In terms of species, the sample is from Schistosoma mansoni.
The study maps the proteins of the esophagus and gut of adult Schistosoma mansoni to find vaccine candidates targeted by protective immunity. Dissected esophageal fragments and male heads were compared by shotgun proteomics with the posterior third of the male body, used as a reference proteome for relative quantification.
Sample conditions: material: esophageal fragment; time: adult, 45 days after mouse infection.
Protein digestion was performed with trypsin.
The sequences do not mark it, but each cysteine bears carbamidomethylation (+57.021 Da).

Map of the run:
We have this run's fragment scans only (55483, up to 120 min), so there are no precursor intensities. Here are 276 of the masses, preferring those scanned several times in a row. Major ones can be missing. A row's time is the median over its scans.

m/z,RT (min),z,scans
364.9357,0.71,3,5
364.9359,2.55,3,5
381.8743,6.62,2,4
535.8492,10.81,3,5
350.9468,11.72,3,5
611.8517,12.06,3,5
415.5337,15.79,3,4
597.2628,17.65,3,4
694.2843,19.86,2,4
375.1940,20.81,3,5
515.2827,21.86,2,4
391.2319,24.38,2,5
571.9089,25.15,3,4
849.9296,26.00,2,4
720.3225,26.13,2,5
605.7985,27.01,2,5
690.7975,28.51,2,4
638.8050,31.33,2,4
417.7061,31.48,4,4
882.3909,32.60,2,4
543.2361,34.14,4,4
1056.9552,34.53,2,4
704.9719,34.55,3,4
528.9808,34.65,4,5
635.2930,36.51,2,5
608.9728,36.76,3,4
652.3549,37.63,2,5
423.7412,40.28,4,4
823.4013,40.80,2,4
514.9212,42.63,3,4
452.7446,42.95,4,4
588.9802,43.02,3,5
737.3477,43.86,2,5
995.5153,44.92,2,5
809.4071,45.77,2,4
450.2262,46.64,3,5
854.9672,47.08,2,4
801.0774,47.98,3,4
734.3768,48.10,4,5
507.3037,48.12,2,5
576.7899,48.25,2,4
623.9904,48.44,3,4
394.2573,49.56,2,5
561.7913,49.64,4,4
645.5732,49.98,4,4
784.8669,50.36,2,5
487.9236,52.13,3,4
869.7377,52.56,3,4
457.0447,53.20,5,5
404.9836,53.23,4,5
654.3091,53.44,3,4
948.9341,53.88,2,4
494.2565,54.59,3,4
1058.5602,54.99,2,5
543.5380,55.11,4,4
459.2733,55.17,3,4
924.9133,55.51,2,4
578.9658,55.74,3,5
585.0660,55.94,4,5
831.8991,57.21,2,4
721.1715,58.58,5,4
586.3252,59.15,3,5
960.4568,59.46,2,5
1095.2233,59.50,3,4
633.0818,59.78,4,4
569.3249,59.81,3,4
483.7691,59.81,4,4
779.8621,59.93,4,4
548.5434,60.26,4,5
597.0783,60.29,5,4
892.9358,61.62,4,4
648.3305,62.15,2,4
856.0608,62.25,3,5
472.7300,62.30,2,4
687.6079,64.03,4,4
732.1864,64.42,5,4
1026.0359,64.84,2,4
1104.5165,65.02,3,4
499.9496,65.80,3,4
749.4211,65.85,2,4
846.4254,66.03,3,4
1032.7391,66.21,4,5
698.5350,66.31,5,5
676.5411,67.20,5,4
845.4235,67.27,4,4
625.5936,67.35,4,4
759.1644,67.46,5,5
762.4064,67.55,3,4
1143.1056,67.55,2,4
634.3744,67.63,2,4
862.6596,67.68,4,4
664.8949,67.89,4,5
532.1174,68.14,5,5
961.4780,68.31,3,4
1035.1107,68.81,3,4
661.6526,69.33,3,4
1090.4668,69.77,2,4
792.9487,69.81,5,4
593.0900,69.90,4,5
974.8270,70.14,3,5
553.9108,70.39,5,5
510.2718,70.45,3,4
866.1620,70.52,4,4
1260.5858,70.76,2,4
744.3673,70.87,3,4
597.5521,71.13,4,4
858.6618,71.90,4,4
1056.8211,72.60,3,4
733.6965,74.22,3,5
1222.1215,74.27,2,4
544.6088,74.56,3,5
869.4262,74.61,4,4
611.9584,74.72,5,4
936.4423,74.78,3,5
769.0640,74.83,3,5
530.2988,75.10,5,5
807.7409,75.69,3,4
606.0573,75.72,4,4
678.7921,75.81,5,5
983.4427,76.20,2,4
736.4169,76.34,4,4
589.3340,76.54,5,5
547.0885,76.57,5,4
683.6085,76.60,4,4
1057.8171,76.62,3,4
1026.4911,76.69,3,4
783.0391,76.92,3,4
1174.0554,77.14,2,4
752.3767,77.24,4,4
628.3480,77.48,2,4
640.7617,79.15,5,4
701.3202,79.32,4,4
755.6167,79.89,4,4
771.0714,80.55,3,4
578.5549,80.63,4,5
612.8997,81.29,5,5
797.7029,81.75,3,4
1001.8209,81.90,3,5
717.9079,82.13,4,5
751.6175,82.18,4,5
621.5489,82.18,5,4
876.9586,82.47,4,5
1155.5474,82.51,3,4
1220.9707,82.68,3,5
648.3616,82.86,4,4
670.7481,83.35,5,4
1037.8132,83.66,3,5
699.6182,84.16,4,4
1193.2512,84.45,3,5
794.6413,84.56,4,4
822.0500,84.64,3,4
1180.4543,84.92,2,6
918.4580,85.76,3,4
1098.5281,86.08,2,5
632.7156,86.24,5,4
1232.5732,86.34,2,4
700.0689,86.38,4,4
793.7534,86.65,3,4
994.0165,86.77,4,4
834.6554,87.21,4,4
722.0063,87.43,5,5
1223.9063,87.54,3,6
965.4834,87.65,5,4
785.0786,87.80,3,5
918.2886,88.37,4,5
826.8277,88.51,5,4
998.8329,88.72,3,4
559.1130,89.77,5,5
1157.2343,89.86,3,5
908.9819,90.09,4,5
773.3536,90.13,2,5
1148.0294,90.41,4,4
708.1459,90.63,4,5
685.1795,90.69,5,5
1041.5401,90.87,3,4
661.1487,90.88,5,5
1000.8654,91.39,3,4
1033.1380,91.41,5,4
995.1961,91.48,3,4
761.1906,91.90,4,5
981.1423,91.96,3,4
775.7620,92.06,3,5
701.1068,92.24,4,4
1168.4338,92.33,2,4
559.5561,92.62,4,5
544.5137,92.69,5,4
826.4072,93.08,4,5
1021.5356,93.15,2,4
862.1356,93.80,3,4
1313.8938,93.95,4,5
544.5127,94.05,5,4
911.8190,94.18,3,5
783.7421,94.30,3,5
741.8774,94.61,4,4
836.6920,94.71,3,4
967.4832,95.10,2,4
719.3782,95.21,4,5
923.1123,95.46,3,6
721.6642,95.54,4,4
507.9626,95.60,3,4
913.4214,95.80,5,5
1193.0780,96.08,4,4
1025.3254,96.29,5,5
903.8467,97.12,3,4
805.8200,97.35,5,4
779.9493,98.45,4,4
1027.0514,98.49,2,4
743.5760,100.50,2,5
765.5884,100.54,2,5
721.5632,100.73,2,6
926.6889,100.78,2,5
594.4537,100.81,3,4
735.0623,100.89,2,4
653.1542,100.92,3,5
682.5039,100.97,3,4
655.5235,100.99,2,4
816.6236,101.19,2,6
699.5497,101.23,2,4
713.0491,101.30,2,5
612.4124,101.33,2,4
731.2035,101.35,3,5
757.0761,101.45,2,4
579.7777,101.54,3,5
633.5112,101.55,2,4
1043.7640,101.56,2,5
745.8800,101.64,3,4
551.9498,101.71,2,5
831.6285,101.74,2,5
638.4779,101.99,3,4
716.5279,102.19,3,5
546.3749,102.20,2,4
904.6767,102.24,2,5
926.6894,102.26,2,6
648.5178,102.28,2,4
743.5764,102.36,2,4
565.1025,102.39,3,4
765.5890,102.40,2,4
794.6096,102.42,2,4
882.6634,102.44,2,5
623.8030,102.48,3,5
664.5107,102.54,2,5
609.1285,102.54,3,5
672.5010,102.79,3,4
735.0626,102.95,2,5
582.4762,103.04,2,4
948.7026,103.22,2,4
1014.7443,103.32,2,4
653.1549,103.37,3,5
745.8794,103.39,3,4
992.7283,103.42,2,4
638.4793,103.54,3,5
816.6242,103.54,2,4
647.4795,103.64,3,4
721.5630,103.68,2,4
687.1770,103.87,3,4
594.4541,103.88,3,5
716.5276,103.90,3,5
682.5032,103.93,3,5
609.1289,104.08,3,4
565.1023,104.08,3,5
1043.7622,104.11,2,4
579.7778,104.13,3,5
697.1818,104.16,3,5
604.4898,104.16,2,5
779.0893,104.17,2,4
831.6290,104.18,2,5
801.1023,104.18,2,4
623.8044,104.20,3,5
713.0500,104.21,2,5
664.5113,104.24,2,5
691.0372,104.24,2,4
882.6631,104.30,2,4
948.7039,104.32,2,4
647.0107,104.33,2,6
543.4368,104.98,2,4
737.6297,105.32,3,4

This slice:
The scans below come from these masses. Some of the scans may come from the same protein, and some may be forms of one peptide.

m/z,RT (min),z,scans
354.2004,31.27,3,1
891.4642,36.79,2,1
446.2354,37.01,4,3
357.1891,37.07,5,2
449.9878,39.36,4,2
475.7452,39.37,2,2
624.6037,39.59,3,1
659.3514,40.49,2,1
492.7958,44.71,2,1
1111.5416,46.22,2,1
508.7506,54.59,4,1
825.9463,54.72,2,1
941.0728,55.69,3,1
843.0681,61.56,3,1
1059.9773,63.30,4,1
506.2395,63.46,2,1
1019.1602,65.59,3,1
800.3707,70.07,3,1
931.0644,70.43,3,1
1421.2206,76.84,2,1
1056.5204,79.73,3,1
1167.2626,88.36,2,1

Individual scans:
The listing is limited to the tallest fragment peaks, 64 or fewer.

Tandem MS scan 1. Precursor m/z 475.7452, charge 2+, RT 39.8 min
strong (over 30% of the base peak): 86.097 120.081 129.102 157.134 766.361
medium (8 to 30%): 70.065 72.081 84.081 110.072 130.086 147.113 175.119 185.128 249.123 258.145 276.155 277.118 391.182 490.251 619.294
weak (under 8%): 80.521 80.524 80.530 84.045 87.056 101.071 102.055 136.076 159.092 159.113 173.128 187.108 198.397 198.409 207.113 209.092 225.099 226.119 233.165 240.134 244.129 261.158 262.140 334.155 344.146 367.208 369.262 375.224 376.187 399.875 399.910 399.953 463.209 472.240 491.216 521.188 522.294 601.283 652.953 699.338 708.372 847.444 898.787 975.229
Marked peaks: [(147.113, "y1"), (276.155, "y2"), (391.182, "y3"), (490.251, "y4"), (619.294, "y5"), (766.361, "y6"), (185.128, "b2"), (129.102, "y1-H2O"), (130.086, "y1-NH3"), (258.145, "y2-H2O"), (472.240, "y4-H2O"), (601.283, "y5-H2O"), (157.134, "a2"), (233.165, "internal IF-CO"), (249.123, "internal FE-CO"), (261.158, "internal IF"), (277.118, "internal FE"), (344.146, "internal EVD"), (376.187, "internal FEV"), (491.216, "internal FEVD"), (72.081, "imm. V"), (84.045, "imm. E-H2O"), (84.081, "imm. K-NH3"), (86.097, "imm. L/I"), (102.055, "imm. E"), (120.081, "imm. F")]
Putative IDs:
- AIFEVDEK - 99%

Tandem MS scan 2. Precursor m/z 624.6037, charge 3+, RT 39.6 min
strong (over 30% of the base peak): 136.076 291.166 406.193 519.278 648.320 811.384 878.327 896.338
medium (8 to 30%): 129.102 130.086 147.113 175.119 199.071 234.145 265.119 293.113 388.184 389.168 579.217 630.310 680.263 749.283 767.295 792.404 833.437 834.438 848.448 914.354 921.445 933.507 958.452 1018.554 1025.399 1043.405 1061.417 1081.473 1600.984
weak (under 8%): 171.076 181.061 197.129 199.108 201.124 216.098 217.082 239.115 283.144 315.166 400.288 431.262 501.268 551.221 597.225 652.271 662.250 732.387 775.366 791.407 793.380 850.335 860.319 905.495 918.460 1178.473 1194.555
Marked peaks: [(147.113, "y1"), (234.145, "y2"), (291.166, "y3"), (406.193, "y4"), (519.278, "y5"), (648.320, "y6"), (811.384, "y7"), (958.452, "y8"), (597.225, "b5"), (914.354, "b8"), (1061.417, "b9"), (129.102, "y1-H2O"), (130.086, "y1-NH3"), (388.184, "y4-H2O"), (389.168, "y4-NH3"), (501.268, "y5-H2O"), (630.310, "y6-H2O"), (793.380, "y7-H2O"), (579.217, "b5-H2O"), (680.263, "b6-H2O"), (767.295, "b7-H2O"), (896.338, "b8-H2O"), (1043.405, "b9-H2O"), (217.082, "a2"), (216.098, "internal NT"), (239.115, "internal TH"), (265.119, "internal YE-CO"), (293.113, "internal YE"), (136.076, "imm. Y")]
Putative IDs:
- EDNTHTSEFYELN[+0.9840]GSK - 99%

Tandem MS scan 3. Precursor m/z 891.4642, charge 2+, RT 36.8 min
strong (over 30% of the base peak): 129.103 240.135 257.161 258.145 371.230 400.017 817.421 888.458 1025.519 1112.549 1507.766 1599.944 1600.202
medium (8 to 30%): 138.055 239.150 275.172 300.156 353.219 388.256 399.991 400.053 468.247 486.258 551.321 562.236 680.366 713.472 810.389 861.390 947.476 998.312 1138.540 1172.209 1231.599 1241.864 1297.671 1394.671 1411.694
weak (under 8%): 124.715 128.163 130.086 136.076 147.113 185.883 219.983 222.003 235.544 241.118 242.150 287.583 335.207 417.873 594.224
Marked peaks: [(147.113, "y1"), (275.172, "y2"), (388.256, "y3"), (551.321, "y4"), (680.366, "y5"), (817.421, "y6"), (888.458, "y7"), (1025.519, "y8"), (1112.549, "y9"), (1411.694, "y12"), (258.145, "b2"), (371.230, "b3"), (486.258, "b4"), (1231.599, "b11"), (1394.671, "b12"), (1507.766, "b13"), (129.103, "y1-H2O"), (130.086, "y1-NH3"), (257.161, "y2-H2O"), (240.135, "b2-H2O"), (241.118, "b2-NH3"), (353.219, "b3-H2O"), (468.247, "b4-H2O"), (242.150, "internal LQ"), (300.156, "internal LDA"), (136.076, "imm. Y")]
Putative IDs:
- EKLDALSHAHEYLQK - 99%

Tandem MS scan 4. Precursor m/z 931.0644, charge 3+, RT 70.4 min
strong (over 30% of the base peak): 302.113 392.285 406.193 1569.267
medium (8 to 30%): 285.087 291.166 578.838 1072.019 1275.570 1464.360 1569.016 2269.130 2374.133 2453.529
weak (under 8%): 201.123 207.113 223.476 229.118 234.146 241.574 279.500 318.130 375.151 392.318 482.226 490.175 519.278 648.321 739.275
Marked peaks: [(234.146, "y2"), (291.166, "y3"), (406.193, "y4"), (519.278, "y5"), (648.321, "y6"), (1275.570, "y11"), (375.151, "b3"), (490.175, "b4"), (318.130, "internal TSE")]
Putative IDs:
- GMWDLSFPEDNSHTSEFYELN[+0.9840]GSK - 90%

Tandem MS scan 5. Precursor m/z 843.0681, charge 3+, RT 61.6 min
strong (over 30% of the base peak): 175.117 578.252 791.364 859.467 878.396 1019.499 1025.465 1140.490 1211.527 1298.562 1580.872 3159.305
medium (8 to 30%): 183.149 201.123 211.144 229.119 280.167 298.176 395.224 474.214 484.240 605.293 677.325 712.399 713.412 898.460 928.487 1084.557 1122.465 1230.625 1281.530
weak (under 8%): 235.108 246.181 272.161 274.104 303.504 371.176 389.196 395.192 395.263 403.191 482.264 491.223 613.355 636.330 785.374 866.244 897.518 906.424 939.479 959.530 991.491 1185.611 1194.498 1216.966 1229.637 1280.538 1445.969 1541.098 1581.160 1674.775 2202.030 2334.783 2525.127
Marked peaks: [(175.117, "y1"), (491.223, "y4"), (578.252, "y5"), (677.325, "y6"), (791.364, "y7"), (878.396, "y8"), (1025.465, "y9"), (1140.490, "y10"), (1211.527, "y11"), (1298.562, "y12"), (712.399, "b7"), (859.467, "b8"), (1019.499, "b9"), (1229.637, "b11"), (1194.498, "y11-NH3"), (1281.530, "y12-NH3"), (395.263, "b4-NH3"), (183.149, "internal PL-CO"), (201.123, "internal LS"), (211.144, "internal PL"), (235.108, "internal FS"), (272.161, "internal LSA"), (274.104, "internal SAD"), (280.167, "internal PLS-H2O"), (298.176, "internal PLS"), (371.176, "internal CPL"), (484.240, "internal PLSAD")]
Putative IDs:
- KLGINDAFCPLSADFSNVSNSDR - 99%

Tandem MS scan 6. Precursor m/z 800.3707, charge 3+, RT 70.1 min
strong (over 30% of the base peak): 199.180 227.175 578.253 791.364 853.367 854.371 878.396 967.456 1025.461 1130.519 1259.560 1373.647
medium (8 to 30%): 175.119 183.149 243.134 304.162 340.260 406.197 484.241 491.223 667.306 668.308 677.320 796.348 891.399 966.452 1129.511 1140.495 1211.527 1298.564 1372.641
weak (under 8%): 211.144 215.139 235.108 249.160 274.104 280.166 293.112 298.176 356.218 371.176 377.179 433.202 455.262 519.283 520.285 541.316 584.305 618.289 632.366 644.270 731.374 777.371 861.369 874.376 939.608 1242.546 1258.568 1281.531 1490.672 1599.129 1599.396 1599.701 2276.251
Against scan 5, this peptide measures about 128.09 Da lighter. The peaks in common include scan 5's y5, y6, y7, y8, y9, y10, y11 and y12. Shifted by that mass: that scan's b7 to 584.305 (b6 here), b8 to 731.374 (b7 here), b9 to 891.399 (b8 here).
Marked peaks: [(175.119, "y1"), (377.179, "y3"), (491.223, "y4"), (578.253, "y5"), (677.320, "y6"), (791.364, "y7"), (878.396, "y8"), (1025.461, "y9"), (1140.495, "y10"), (1211.527, "y11"), (1298.564, "y12"), (584.305, "b6"), (731.374, "b7"), (891.399, "b8"), (861.369, "y8-NH3"), (1281.531, "y12-NH3"), (1490.672, "y14-H2O"), (874.376, "b8-NH3"), (274.104, "internal SAD"), (280.166, "internal PLS-H2O"), (298.176, "internal PLS"), (371.176, "internal CPL"), (484.241, "internal PLSAD")]
Putative IDs:
- LGINDAFCPLSADFSNVSNSDR - 98%
Probable second peptide in the scan: LLLEYLGEAYEER (2+), giving b2 227.175, y2 304.162, b3 340.260, y3 433.202, b5 632.366, y5 667.306, y6 796.348, y7 853.367, y8 966.452, y9 1129.511

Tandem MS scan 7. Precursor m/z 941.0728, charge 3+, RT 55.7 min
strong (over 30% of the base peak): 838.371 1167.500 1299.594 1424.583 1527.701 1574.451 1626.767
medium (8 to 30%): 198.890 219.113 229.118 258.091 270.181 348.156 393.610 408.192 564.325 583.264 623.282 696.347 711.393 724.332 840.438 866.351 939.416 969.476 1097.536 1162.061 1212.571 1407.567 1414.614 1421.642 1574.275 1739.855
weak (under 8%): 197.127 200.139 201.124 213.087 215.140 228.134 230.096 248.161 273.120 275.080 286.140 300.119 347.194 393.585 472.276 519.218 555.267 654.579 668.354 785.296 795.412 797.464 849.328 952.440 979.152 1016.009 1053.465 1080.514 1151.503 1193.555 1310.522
Marked peaks: [(248.161, "y2"), (408.192, "y3"), (623.282, "y5"), (724.332, "y6"), (838.371, "y7"), (939.416, "y8"), (1053.465, "y9"), (1167.500, "y10"), (1424.583, "y12"), (219.113, "b2"), (348.156, "b3"), (866.351, "b7"), (519.218, "y4-NH3"), (1310.522, "y11-NH3"), (1407.567, "y12-NH3"), (849.328, "b7-NH3")]
Putative IDs:
- AFEMCNLSETLTPCNNTNTSQCTK - 99%
Probable second peptide in the scan: IGVETPGQYHIVLDSDQEEFGGFKR (3+), giving b3 270.181, y5 564.325, y6 711.393, y7 840.438, y8 969.476, y9 1097.536, y10 1212.571, y11 1299.594, y13 1527.701, y14 1626.767, y15 1739.855

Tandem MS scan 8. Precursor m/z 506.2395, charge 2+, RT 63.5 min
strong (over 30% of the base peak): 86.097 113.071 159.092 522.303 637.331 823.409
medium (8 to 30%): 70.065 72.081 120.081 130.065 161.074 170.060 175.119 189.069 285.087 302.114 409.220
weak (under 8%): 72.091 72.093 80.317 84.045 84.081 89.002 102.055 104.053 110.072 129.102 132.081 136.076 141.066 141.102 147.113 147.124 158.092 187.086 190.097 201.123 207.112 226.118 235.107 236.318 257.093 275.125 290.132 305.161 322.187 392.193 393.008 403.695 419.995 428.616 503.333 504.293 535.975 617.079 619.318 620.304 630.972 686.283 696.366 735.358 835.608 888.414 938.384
Marked peaks: [(175.119, "y1"), (322.187, "y2"), (409.220, "y3"), (522.303, "y4"), (637.331, "y5"), (823.409, "y6"), (189.069, "b2"), (158.092, "y1-NH3"), (305.161, "y2-NH3"), (392.193, "y3-NH3"), (504.293, "y4-H2O"), (619.318, "y5-H2O"), (620.304, "y5-NH3"), (403.695, "y6-NH3 2+"), (161.074, "a2"), (201.123, "internal LS"), (207.112, "internal SF-CO"), (235.107, "internal SF"), (302.114, "internal WD"), (86.097, "imm. L/I"), (104.053, "imm. M"), (120.081, "imm. F"), (159.092, "imm. W")]
Putative IDs:
- GMWDLSFR - 99%

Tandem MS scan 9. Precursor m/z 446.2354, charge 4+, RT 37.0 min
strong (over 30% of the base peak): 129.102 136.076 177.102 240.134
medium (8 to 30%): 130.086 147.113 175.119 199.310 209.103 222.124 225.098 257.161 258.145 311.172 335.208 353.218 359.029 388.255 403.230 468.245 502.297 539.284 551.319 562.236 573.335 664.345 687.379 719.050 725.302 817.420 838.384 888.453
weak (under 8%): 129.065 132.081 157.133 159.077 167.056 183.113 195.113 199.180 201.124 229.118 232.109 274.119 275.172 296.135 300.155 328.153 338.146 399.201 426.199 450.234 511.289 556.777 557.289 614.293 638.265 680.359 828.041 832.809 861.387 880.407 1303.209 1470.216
The same neutral mass as scan 3, at another charge and at about the same time. The peaks in common include scan 3's b2, y1, y2, y3, y4, y5, y6 and y7.
Marked peaks: [(147.113, "y1"), (275.172, "y2"), (388.255, "y3"), (551.319, "y4"), (680.359, "y5"), (817.420, "y6"), (888.453, "y7"), (556.777, "y9 2+"), (258.145, "b2"), (557.289, "b5"), (129.102, "y1-H2O"), (130.086, "y1-NH3"), (257.161, "y2-H2O"), (240.134, "b2-H2O"), (353.218, "b3-H2O"), (468.245, "b4-H2O"), (539.284, "b5-H2O"), (296.135, "internal SHA"), (300.155, "internal LDA"), (338.146, "internal AHE"), (136.076, "imm. Y")]
Putative IDs:
- EKLDALSHAHEYLQK - 99%

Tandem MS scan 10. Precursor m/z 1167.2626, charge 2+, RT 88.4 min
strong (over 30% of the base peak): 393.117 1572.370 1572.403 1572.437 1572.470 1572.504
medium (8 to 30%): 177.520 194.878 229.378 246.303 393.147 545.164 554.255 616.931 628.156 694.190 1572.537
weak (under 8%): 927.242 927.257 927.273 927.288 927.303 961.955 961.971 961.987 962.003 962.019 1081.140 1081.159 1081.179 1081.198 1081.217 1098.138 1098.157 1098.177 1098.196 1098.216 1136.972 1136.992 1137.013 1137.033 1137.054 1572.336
Marked peaks: none made
Putative IDs: no peptide assigned

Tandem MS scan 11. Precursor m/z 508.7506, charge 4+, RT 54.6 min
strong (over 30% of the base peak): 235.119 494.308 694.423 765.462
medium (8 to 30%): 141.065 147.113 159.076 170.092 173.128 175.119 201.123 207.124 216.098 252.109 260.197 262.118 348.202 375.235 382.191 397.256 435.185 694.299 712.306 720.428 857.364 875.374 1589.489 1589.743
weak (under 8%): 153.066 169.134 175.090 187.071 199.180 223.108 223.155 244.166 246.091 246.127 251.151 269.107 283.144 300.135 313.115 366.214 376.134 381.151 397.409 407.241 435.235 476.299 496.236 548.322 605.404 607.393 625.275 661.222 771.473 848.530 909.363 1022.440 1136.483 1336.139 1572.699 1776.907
Marked peaks: [(147.113, "y1"), (260.197, "y2"), (397.256, "y3"), (494.308, "y4"), (607.393, "y5"), (694.423, "y6"), (765.462, "y7"), (382.191, "b3"), (496.236, "b4"), (625.275, "b5"), (712.306, "b6"), (875.374, "b7"), (1022.440, "b8"), (1136.483, "b9"), (476.299, "y4-H2O"), (694.299, "b6-H2O"), (857.364, "b7-H2O"), (141.065, "internal AS-H2O"), (159.076, "internal AS"), (173.128, "internal SL-CO"), (201.123, "internal SL"), (207.124, "internal PH-CO"), (223.155, "internal HL-CO"), (235.119, "internal PH"), (246.091, "internal NM"), (251.151, "internal HL"), (252.109, "internal HN"), (262.118, "internal FN"), (269.107, "internal MH"), (348.202, "internal LPH"), (381.151, "internal HNE"), (435.235, "internal SLPH")]
Putative IDs:
- LMHNESYFNMASLPHLK - 99%

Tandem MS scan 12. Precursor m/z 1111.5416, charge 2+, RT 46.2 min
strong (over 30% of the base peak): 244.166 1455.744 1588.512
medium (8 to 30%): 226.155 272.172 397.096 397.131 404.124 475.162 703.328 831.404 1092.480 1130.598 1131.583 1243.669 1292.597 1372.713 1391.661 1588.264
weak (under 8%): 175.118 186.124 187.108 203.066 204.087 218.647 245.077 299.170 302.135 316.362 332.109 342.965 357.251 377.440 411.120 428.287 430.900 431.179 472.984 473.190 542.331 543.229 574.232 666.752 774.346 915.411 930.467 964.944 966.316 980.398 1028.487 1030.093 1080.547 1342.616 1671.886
Marked peaks: [(244.166, "y2"), (357.251, "y3"), (428.287, "y4"), (542.331, "y5"), (831.404, "y7"), (930.467, "y8"), (1130.598, "y10"), (1243.669, "y11"), (1372.713, "y12"), (187.108, "b2"), (302.135, "b3"), (431.179, "b4"), (703.328, "b7"), (1092.480, "b10"), (1292.597, "b12"), (1391.661, "b13"), (226.155, "y2-H2O"), (1455.744, "y13-CH4SO"), (915.411, "b9-CH4SO"), (1028.487, "b10-CH4SO"), (186.124, "internal GK"), (203.066, "internal SD"), (245.077, "internal DE"), (299.170, "internal NAL"), (332.109, "internal SDE"), (404.124, "internal CEN"), (475.162, "internal CENA")]
Putative IDs:
- VSDESGKM[+15.9949]EISLVCENALPK - 99%

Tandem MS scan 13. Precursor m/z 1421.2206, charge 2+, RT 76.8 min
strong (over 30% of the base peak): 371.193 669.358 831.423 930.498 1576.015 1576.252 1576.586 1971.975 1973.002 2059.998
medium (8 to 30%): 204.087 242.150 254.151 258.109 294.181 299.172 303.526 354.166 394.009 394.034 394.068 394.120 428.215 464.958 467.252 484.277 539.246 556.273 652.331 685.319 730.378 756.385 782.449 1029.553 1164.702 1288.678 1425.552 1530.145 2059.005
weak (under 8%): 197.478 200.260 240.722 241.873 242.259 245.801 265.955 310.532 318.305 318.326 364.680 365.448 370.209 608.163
Marked peaks: [(294.181, "y2"), (730.378, "y6"), (831.423, "y7"), (930.498, "y8"), (1029.553, "y9"), (1288.678, "y12"), (1973.002, "y19"), (2059.998, "y20"), (299.172, "b3"), (556.273, "b5"), (669.358, "b6"), (782.449, "b7"), (539.246, "b5-NH3"), (652.331, "b6-NH3"), (370.209, "internal QIQ"), (371.193, "internal IQE"), (484.277, "internal IQEL")]
Putative IDs:
- GQIQELISPGSLTNDTSAVVTATTYFK - 90%

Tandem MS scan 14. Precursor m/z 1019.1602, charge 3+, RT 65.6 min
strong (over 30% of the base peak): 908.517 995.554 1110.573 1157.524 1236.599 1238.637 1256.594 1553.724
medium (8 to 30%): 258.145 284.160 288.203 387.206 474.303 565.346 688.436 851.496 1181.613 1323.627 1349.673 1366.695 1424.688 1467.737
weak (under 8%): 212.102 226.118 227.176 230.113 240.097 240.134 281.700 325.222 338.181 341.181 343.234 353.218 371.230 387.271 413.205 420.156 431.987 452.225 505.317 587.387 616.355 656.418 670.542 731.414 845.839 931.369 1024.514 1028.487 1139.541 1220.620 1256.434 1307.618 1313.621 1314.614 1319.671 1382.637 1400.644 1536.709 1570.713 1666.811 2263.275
Marked peaks: [(288.203, "y2"), (387.271, "y3"), (474.303, "y4"), (587.387, "y5"), (688.436, "y6"), (851.496, "y7"), (908.517, "y8"), (995.554, "y9"), (1110.573, "y10"), (1181.613, "y11"), (1238.637, "y12"), (1366.695, "y13"), (1467.737, "y14"), (227.176, "b2"), (387.206, "b3"), (1028.487, "b8"), (1157.524, "b9"), (1256.594, "b10"), (1313.621, "b11"), (1400.644, "b12"), (1220.620, "y12-H2O"), (1349.673, "y13-NH3"), (1382.637, "b12-H2O"), (1570.713, "b14-H2O"), (212.102, "internal TQ-H2O"), (230.113, "internal TQ")]
Putative IDs:
- LLCLFDHEEVGSTSTQGADSGYTLSVIR - 99%

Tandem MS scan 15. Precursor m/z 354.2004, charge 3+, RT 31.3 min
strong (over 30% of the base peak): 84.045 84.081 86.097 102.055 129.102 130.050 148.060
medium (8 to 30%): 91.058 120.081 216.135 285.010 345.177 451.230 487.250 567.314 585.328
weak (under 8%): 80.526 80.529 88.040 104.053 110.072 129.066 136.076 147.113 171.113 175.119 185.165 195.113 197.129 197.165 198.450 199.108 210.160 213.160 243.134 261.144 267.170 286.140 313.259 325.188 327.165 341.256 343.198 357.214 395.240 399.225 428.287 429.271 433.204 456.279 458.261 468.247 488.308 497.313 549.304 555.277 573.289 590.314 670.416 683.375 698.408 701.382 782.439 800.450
Marked peaks: [(148.060, "y1"), (261.144, "y2"), (488.308, "y4"), (325.188, "y8 3+"), (216.135, "b2"), (345.177, "b3"), (458.261, "b4"), (573.289, "b5"), (701.382, "b6"), (800.450, "b7"), (130.050, "y1-H2O"), (243.134, "y2-H2O"), (585.328, "y5-H2O"), (698.408, "y6-H2O"), (199.108, "b2-NH3"), (327.165, "b3-H2O"), (555.277, "b5-H2O"), (683.375, "b6-H2O"), (782.439, "b7-H2O"), (185.165, "internal VL-CO"), (213.160, "internal VL"), (341.256, "internal KVL"), (343.198, "internal DKV"), (357.214, "internal LDK"), (456.279, "internal LDKV"), (84.045, "imm. E-H2O"), (84.081, "imm. K-NH3"), (86.097, "imm. L/I"), (88.040, "imm. D"), (102.055, "imm. E")]
Putative IDs:
- SKELDKVLE - 99%

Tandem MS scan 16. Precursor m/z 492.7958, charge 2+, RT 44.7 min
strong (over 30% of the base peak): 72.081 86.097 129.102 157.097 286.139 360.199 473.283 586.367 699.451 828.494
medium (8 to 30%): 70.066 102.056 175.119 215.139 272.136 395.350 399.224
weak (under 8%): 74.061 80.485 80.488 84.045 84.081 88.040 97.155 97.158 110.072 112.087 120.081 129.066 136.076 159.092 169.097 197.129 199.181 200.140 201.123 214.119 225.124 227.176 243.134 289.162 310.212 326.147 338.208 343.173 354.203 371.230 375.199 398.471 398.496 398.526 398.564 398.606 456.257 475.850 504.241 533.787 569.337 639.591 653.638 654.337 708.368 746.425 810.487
Marked peaks: [(175.119, "y1"), (289.162, "y2"), (360.199, "y3"), (473.283, "y4"), (586.367, "y5"), (699.451, "y6"), (828.494, "y7"), (157.097, "b2"), (286.139, "b3"), (399.224, "b4"), (272.136, "y2-NH3"), (343.173, "y3-NH3"), (456.257, "y4-NH3"), (569.337, "y5-NH3"), (129.102, "a2"), (371.230, "a4"), (199.181, "internal II-CO"), (215.139, "internal EI-CO"), (225.124, "internal EI-H2O"), (227.176, "internal II"), (243.134, "internal EI"), (72.081, "imm. V"), (84.045, "imm. E-H2O"), (86.097, "imm. L/I"), (102.056, "imm. E"), (112.087, "imm. R-NH3")]
Putative IDs:
- GVEIILANR - 99%

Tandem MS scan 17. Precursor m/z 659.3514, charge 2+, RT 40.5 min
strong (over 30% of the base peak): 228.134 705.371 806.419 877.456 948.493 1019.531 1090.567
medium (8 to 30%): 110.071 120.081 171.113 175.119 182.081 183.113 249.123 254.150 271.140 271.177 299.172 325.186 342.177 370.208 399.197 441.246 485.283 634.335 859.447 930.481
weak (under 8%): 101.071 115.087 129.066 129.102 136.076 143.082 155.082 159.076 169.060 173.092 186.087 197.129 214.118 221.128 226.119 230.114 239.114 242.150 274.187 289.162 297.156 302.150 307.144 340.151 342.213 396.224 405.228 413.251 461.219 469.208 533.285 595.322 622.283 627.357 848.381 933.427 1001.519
Marked peaks: [(175.119, "y1"), (274.187, "y2"), (405.228, "y3"), (533.285, "y4"), (634.335, "y5"), (705.371, "y6"), (806.419, "y7"), (877.456, "y8"), (948.493, "y9"), (1019.531, "y10"), (1090.567, "y11"), (595.322, "y12 2+"), (129.066, "b2"), (228.134, "b3"), (299.172, "b4"), (370.208, "b5"), (441.246, "b6"), (859.447, "y8-H2O"), (930.481, "y9-H2O"), (1001.519, "y10-H2O"), (101.071, "a2"), (271.177, "a4"), (342.213, "a5"), (413.251, "a6"), (115.087, "internal AA-CO"), (143.082, "internal AA"), (155.082, "internal AT-H2O"), (171.113, "internal AV"), (173.092, "internal AT"), (214.118, "internal AAA"), (230.114, "internal TQ"), (242.150, "internal AVA")]
Putative IDs:
- GAVAAAATATQMVR - 99%

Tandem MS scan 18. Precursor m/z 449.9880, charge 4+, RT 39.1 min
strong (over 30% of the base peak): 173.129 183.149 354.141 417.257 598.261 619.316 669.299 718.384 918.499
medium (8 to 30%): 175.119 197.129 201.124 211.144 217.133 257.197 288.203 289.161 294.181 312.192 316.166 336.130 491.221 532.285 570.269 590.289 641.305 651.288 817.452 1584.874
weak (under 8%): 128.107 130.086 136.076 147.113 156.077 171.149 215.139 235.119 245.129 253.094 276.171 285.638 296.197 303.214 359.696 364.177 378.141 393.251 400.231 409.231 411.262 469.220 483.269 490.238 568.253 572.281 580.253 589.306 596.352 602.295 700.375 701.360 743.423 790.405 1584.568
Marked peaks: [(147.113, "y1"), (303.214, "y2"), (417.257, "y3"), (532.285, "y4"), (619.316, "y5"), (718.384, "y6"), (359.696, "y6 2+"), (817.452, "y7"), (409.231, "y7 2+"), (918.499, "y8"), (354.141, "b3"), (598.261, "b5"), (669.299, "b6"), (130.086, "y1-NH3"), (400.231, "y3-NH3"), (602.295, "y5-NH3"), (700.375, "y6-H2O"), (701.360, "y6-NH3"), (336.130, "b3-H2O"), (580.253, "b5-H2O"), (651.288, "b6-H2O"), (570.269, "a5"), (641.305, "a6"), (173.129, "internal TV-CO"), (183.149, "internal PI-CO"), (197.129, "internal IT-H2O"), (201.124, "internal TV"), (211.144, "internal PI"), (215.139, "internal IT"), (217.133, "internal PF-CO"), (235.119, "internal HP"), (245.129, "internal PF"), (253.094, "internal DH"), (294.181, "internal PIT-H2O"), (312.192, "internal PIT"), (316.166, "internal PFA"), (411.262, "internal PITV")]
Putative IDs:
- TDHPFAPITVVSN[+0.9840]NRK - 95%

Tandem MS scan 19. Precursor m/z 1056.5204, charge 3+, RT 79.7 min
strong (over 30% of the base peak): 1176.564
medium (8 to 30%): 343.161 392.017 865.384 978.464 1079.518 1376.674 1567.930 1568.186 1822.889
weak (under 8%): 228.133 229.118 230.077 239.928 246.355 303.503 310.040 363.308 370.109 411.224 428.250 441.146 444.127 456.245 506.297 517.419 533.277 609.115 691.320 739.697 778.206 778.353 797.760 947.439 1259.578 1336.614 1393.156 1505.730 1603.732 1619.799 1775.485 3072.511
Marked peaks: [(691.320, "y5"), (778.353, "y6"), (865.384, "y7"), (978.464, "y8"), (1079.518, "y9"), (1176.564, "y10"), (1376.674, "y12"), (1505.730, "y13"), (1822.889, "y16"), (229.118, "b2"), (343.161, "b3"), (456.245, "b4"), (428.250, "a4"), (228.133, "internal NL"), (230.077, "internal DN")]
Putative IDs:
- LDNLFNSYAGLHGFIESLPTLSSECNIR - 90%

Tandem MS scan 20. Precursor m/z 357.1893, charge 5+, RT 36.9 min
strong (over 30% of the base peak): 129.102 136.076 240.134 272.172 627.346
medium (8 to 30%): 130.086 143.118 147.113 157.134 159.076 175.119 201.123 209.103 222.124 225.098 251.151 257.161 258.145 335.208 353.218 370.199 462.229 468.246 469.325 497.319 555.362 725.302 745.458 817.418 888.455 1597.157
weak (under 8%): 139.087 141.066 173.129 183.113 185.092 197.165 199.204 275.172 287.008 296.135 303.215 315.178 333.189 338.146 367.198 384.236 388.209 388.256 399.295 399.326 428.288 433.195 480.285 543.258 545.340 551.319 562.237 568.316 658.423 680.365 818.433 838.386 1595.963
Same neutral mass as scan 9, in a different charge state and at about the same time. Shared peaks include that scan's b2, y1, y2, y3, y4, y5, y6 and y7.
Marked peaks: [(147.113, "y1"), (275.172, "y2"), (388.256, "y3"), (551.319, "y4"), (680.365, "y5"), (817.418, "y6"), (888.455, "y7"), (258.145, "b2"), (129.102, "y1-H2O"), (130.086, "y1-NH3"), (257.161, "y2-H2O"), (818.433, "y14-NH3 2+"), (240.134, "b2-H2O"), (353.218, "b3-H2O"), (468.246, "b4-H2O"), (370.199, "b7-H2O 2+"), (296.135, "internal SHA"), (338.146, "internal AHE"), (433.195, "internal SHAH"), (543.258, "internal HEYL"), (136.076, "imm. Y")]
Putative IDs:
- EKLDALSHAHEYLQK - 99%

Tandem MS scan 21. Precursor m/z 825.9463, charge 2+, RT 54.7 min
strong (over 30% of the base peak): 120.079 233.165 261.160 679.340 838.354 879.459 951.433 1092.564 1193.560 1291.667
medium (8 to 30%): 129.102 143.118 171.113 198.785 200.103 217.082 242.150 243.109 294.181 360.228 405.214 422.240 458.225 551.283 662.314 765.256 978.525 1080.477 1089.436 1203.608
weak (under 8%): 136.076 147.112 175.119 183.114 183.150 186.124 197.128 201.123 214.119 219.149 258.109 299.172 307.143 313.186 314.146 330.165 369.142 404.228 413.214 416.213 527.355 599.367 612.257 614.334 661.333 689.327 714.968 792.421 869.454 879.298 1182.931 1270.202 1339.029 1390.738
Marked peaks: [(147.112, "y1"), (294.181, "y2"), (422.240, "y3"), (551.283, "y4"), (679.340, "y5"), (792.421, "y6"), (879.459, "y7"), (978.525, "y8"), (1092.564, "y9"), (1291.667, "y11"), (1390.738, "y12"), (261.160, "b2"), (360.228, "b3"), (129.102, "y1-H2O"), (404.228, "y3-H2O"), (405.214, "y3-NH3"), (661.333, "y5-H2O"), (662.314, "y5-NH3"), (1203.608, "y10-NH3"), (233.165, "a2"), (143.118, "internal VA-CO"), (171.113, "internal VA"), (183.114, "internal SI-H2O"), (186.124, "internal NV-CO"), (200.103, "internal AQ"), (201.123, "internal SI"), (214.119, "internal NV"), (242.150, "internal IQ"), (243.109, "internal QN"), (258.109, "internal QE"), (299.172, "internal VAQ"), (314.146, "internal AQN"), (413.214, "internal VAQN"), (458.225, "internal SIQE"), (120.079, "imm. F")]
Putative IDs:
- LFVAQNVSIQEQFK - 99%

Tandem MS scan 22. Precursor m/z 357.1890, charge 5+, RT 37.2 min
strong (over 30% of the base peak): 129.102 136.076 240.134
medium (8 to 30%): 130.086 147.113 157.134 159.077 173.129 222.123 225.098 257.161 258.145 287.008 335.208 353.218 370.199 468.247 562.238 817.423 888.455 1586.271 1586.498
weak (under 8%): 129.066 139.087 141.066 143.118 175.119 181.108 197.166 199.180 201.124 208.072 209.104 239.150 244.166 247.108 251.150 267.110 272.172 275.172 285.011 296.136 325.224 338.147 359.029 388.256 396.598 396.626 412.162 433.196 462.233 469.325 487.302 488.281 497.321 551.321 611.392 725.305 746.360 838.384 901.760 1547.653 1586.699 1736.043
The same precursor as scan 20 and at about the same time. Recurring here: scan 20's b2, y1, y2, y3, y4, y6 and y7.
Marked peaks: [(147.113, "y1"), (275.172, "y2"), (388.256, "y3"), (551.321, "y4"), (817.423, "y6"), (888.455, "y7"), (258.145, "b2"), (129.102, "y1-H2O"), (130.086, "y1-NH3"), (257.161, "y2-H2O"), (240.134, "b2-H2O"), (353.218, "b3-H2O"), (468.247, "b4-H2O"), (296.136, "internal SHA"), (338.147, "internal AHE"), (433.196, "internal SHAH"), (136.076, "imm. Y")]
Putative IDs:
- EKLDALSHAHEYLQK - 99%

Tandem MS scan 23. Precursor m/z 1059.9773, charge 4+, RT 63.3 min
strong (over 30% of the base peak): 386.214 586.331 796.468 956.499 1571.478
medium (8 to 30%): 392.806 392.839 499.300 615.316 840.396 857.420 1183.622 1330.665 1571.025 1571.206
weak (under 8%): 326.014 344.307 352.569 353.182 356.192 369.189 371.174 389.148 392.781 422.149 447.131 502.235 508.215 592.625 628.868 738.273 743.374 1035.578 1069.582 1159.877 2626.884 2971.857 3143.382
Marked peaks: [(386.214, "y3"), (499.300, "y4"), (586.331, "y5"), (796.468, "y7"), (956.499, "y8"), (1069.582, "y9"), (1183.622, "y10"), (502.235, "b4"), (615.316, "b5"), (743.374, "b6"), (857.420, "b7"), (369.189, "y3-NH3"), (840.396, "b7-NH3"), (356.192, "internal LQN"), (371.174, "internal ICP"), (389.148, "internal MEQ"), (422.149, "internal CFN"), (447.131, "internal CGND")]
Putative IDs:
- LMEQLQNPNAQNANTTECGNDSTNTCFNICPISLPNR - 90%

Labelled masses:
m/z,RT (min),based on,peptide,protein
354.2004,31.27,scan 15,SKELDKVLE,Putative gelsolin (G4VIJ1)
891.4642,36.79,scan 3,EKLDALSHAHEYLQK,Putative gelsolin (G4VIJ1)
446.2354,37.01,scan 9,EKLDALSHAHEYLQK,Putative gelsolin (G4VIJ1)
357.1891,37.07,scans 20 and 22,EKLDALSHAHEYLQK,Putative gelsolin (G4VIJ1)
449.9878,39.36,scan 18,TDHPFAPITVVSN[+0.9840]NRK,Putative gelsolin (G4VIJ1)
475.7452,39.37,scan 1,AIFEVDEK,"a variant or close relative of Serpin, putative (A0A3Q0KGR1)"
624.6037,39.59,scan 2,EDNTHTSEFYELN[+0.9840]GSK,"Serpin, putative (A0A3Q0KGR1)"
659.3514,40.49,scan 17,GAVAAAATATQMVR,"Serpin, putative (A0A3Q0KGR1)"
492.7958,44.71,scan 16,GVEIILANR,"Serpin, putative (A0A3Q0KGR1)"
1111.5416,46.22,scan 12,VSDESGKM[+15.9949]EISLVCENALPK,Putative gelsolin (G4VIJ1)
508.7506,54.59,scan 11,LMHNESYFNMASLPHLK,"a variant or close relative of Serpin, putative (A0A3Q0KGR1)"
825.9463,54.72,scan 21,LFVAQNVSIQEQFK,"a variant or close relative of Serpin, putative (A0A3Q0KGR1)"
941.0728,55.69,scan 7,AFEMCNLSETLTPCNNTNTSQCTK,Aspartyl aminopeptidase (A0A5K4F0Y0)
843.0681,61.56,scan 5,KLGINDAFCPLSADFSNVSNSDR,"Serpin, putative (A0A3Q0KGR1)"
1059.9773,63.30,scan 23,LMEQLQNPNAQNANTTECGNDSTNTCFNICPISLPNR,Aspartyl aminopeptidase (A0A5K4F0Y0)
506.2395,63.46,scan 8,GMWDLSFR,"Serpin, putative (A0A3Q0KGR1)"
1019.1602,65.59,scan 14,LLCLFDHEEVGSTSTQGADSGYTLSVIR,Aspartyl aminopeptidase (A0A5K4F0Y0)
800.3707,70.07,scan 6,LGINDAFCPLSADFSNVSNSDR,"Serpin, putative (A0A3Q0KGR1)"
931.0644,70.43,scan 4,GMWDLSFPEDNSHTSEFYELN[+0.9840]GSK,"a variant or close relative of Serpin, putative (A0A3Q0KGR1)"
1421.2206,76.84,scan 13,GQIQELISPGSLTNDTSAVVTATTYFK,"Serpin, putative (A0A3Q0KGR1)"
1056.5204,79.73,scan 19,LDNLFNSYAGLHGFIESLPTLSSECNIR,Aspartyl aminopeptidase (A0A5K4F0Y0)
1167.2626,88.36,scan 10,unknown,-

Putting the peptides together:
- Scans 1, 2, 4, 5, 6, 8, 11, 13, 16, 17 and 21: 11 peptides of Serpin, putative (A0A3Q0KGR1) or of its close relatives.
- Scans 3, 9, 12, 15, 18, 20 and 22: 4 peptides of Putative gelsolin (G4VIJ1). These scans cover residues 277-296 and 325-364 of its 364 residues.
- Scans 7, 14, 19 and 23: 4 peptides of Aspartyl aminopeptidase (A0A5K4F0Y0). These scans cover residues 1160-1196, 1246-1301 and 1306-1329 of its 1501 residues.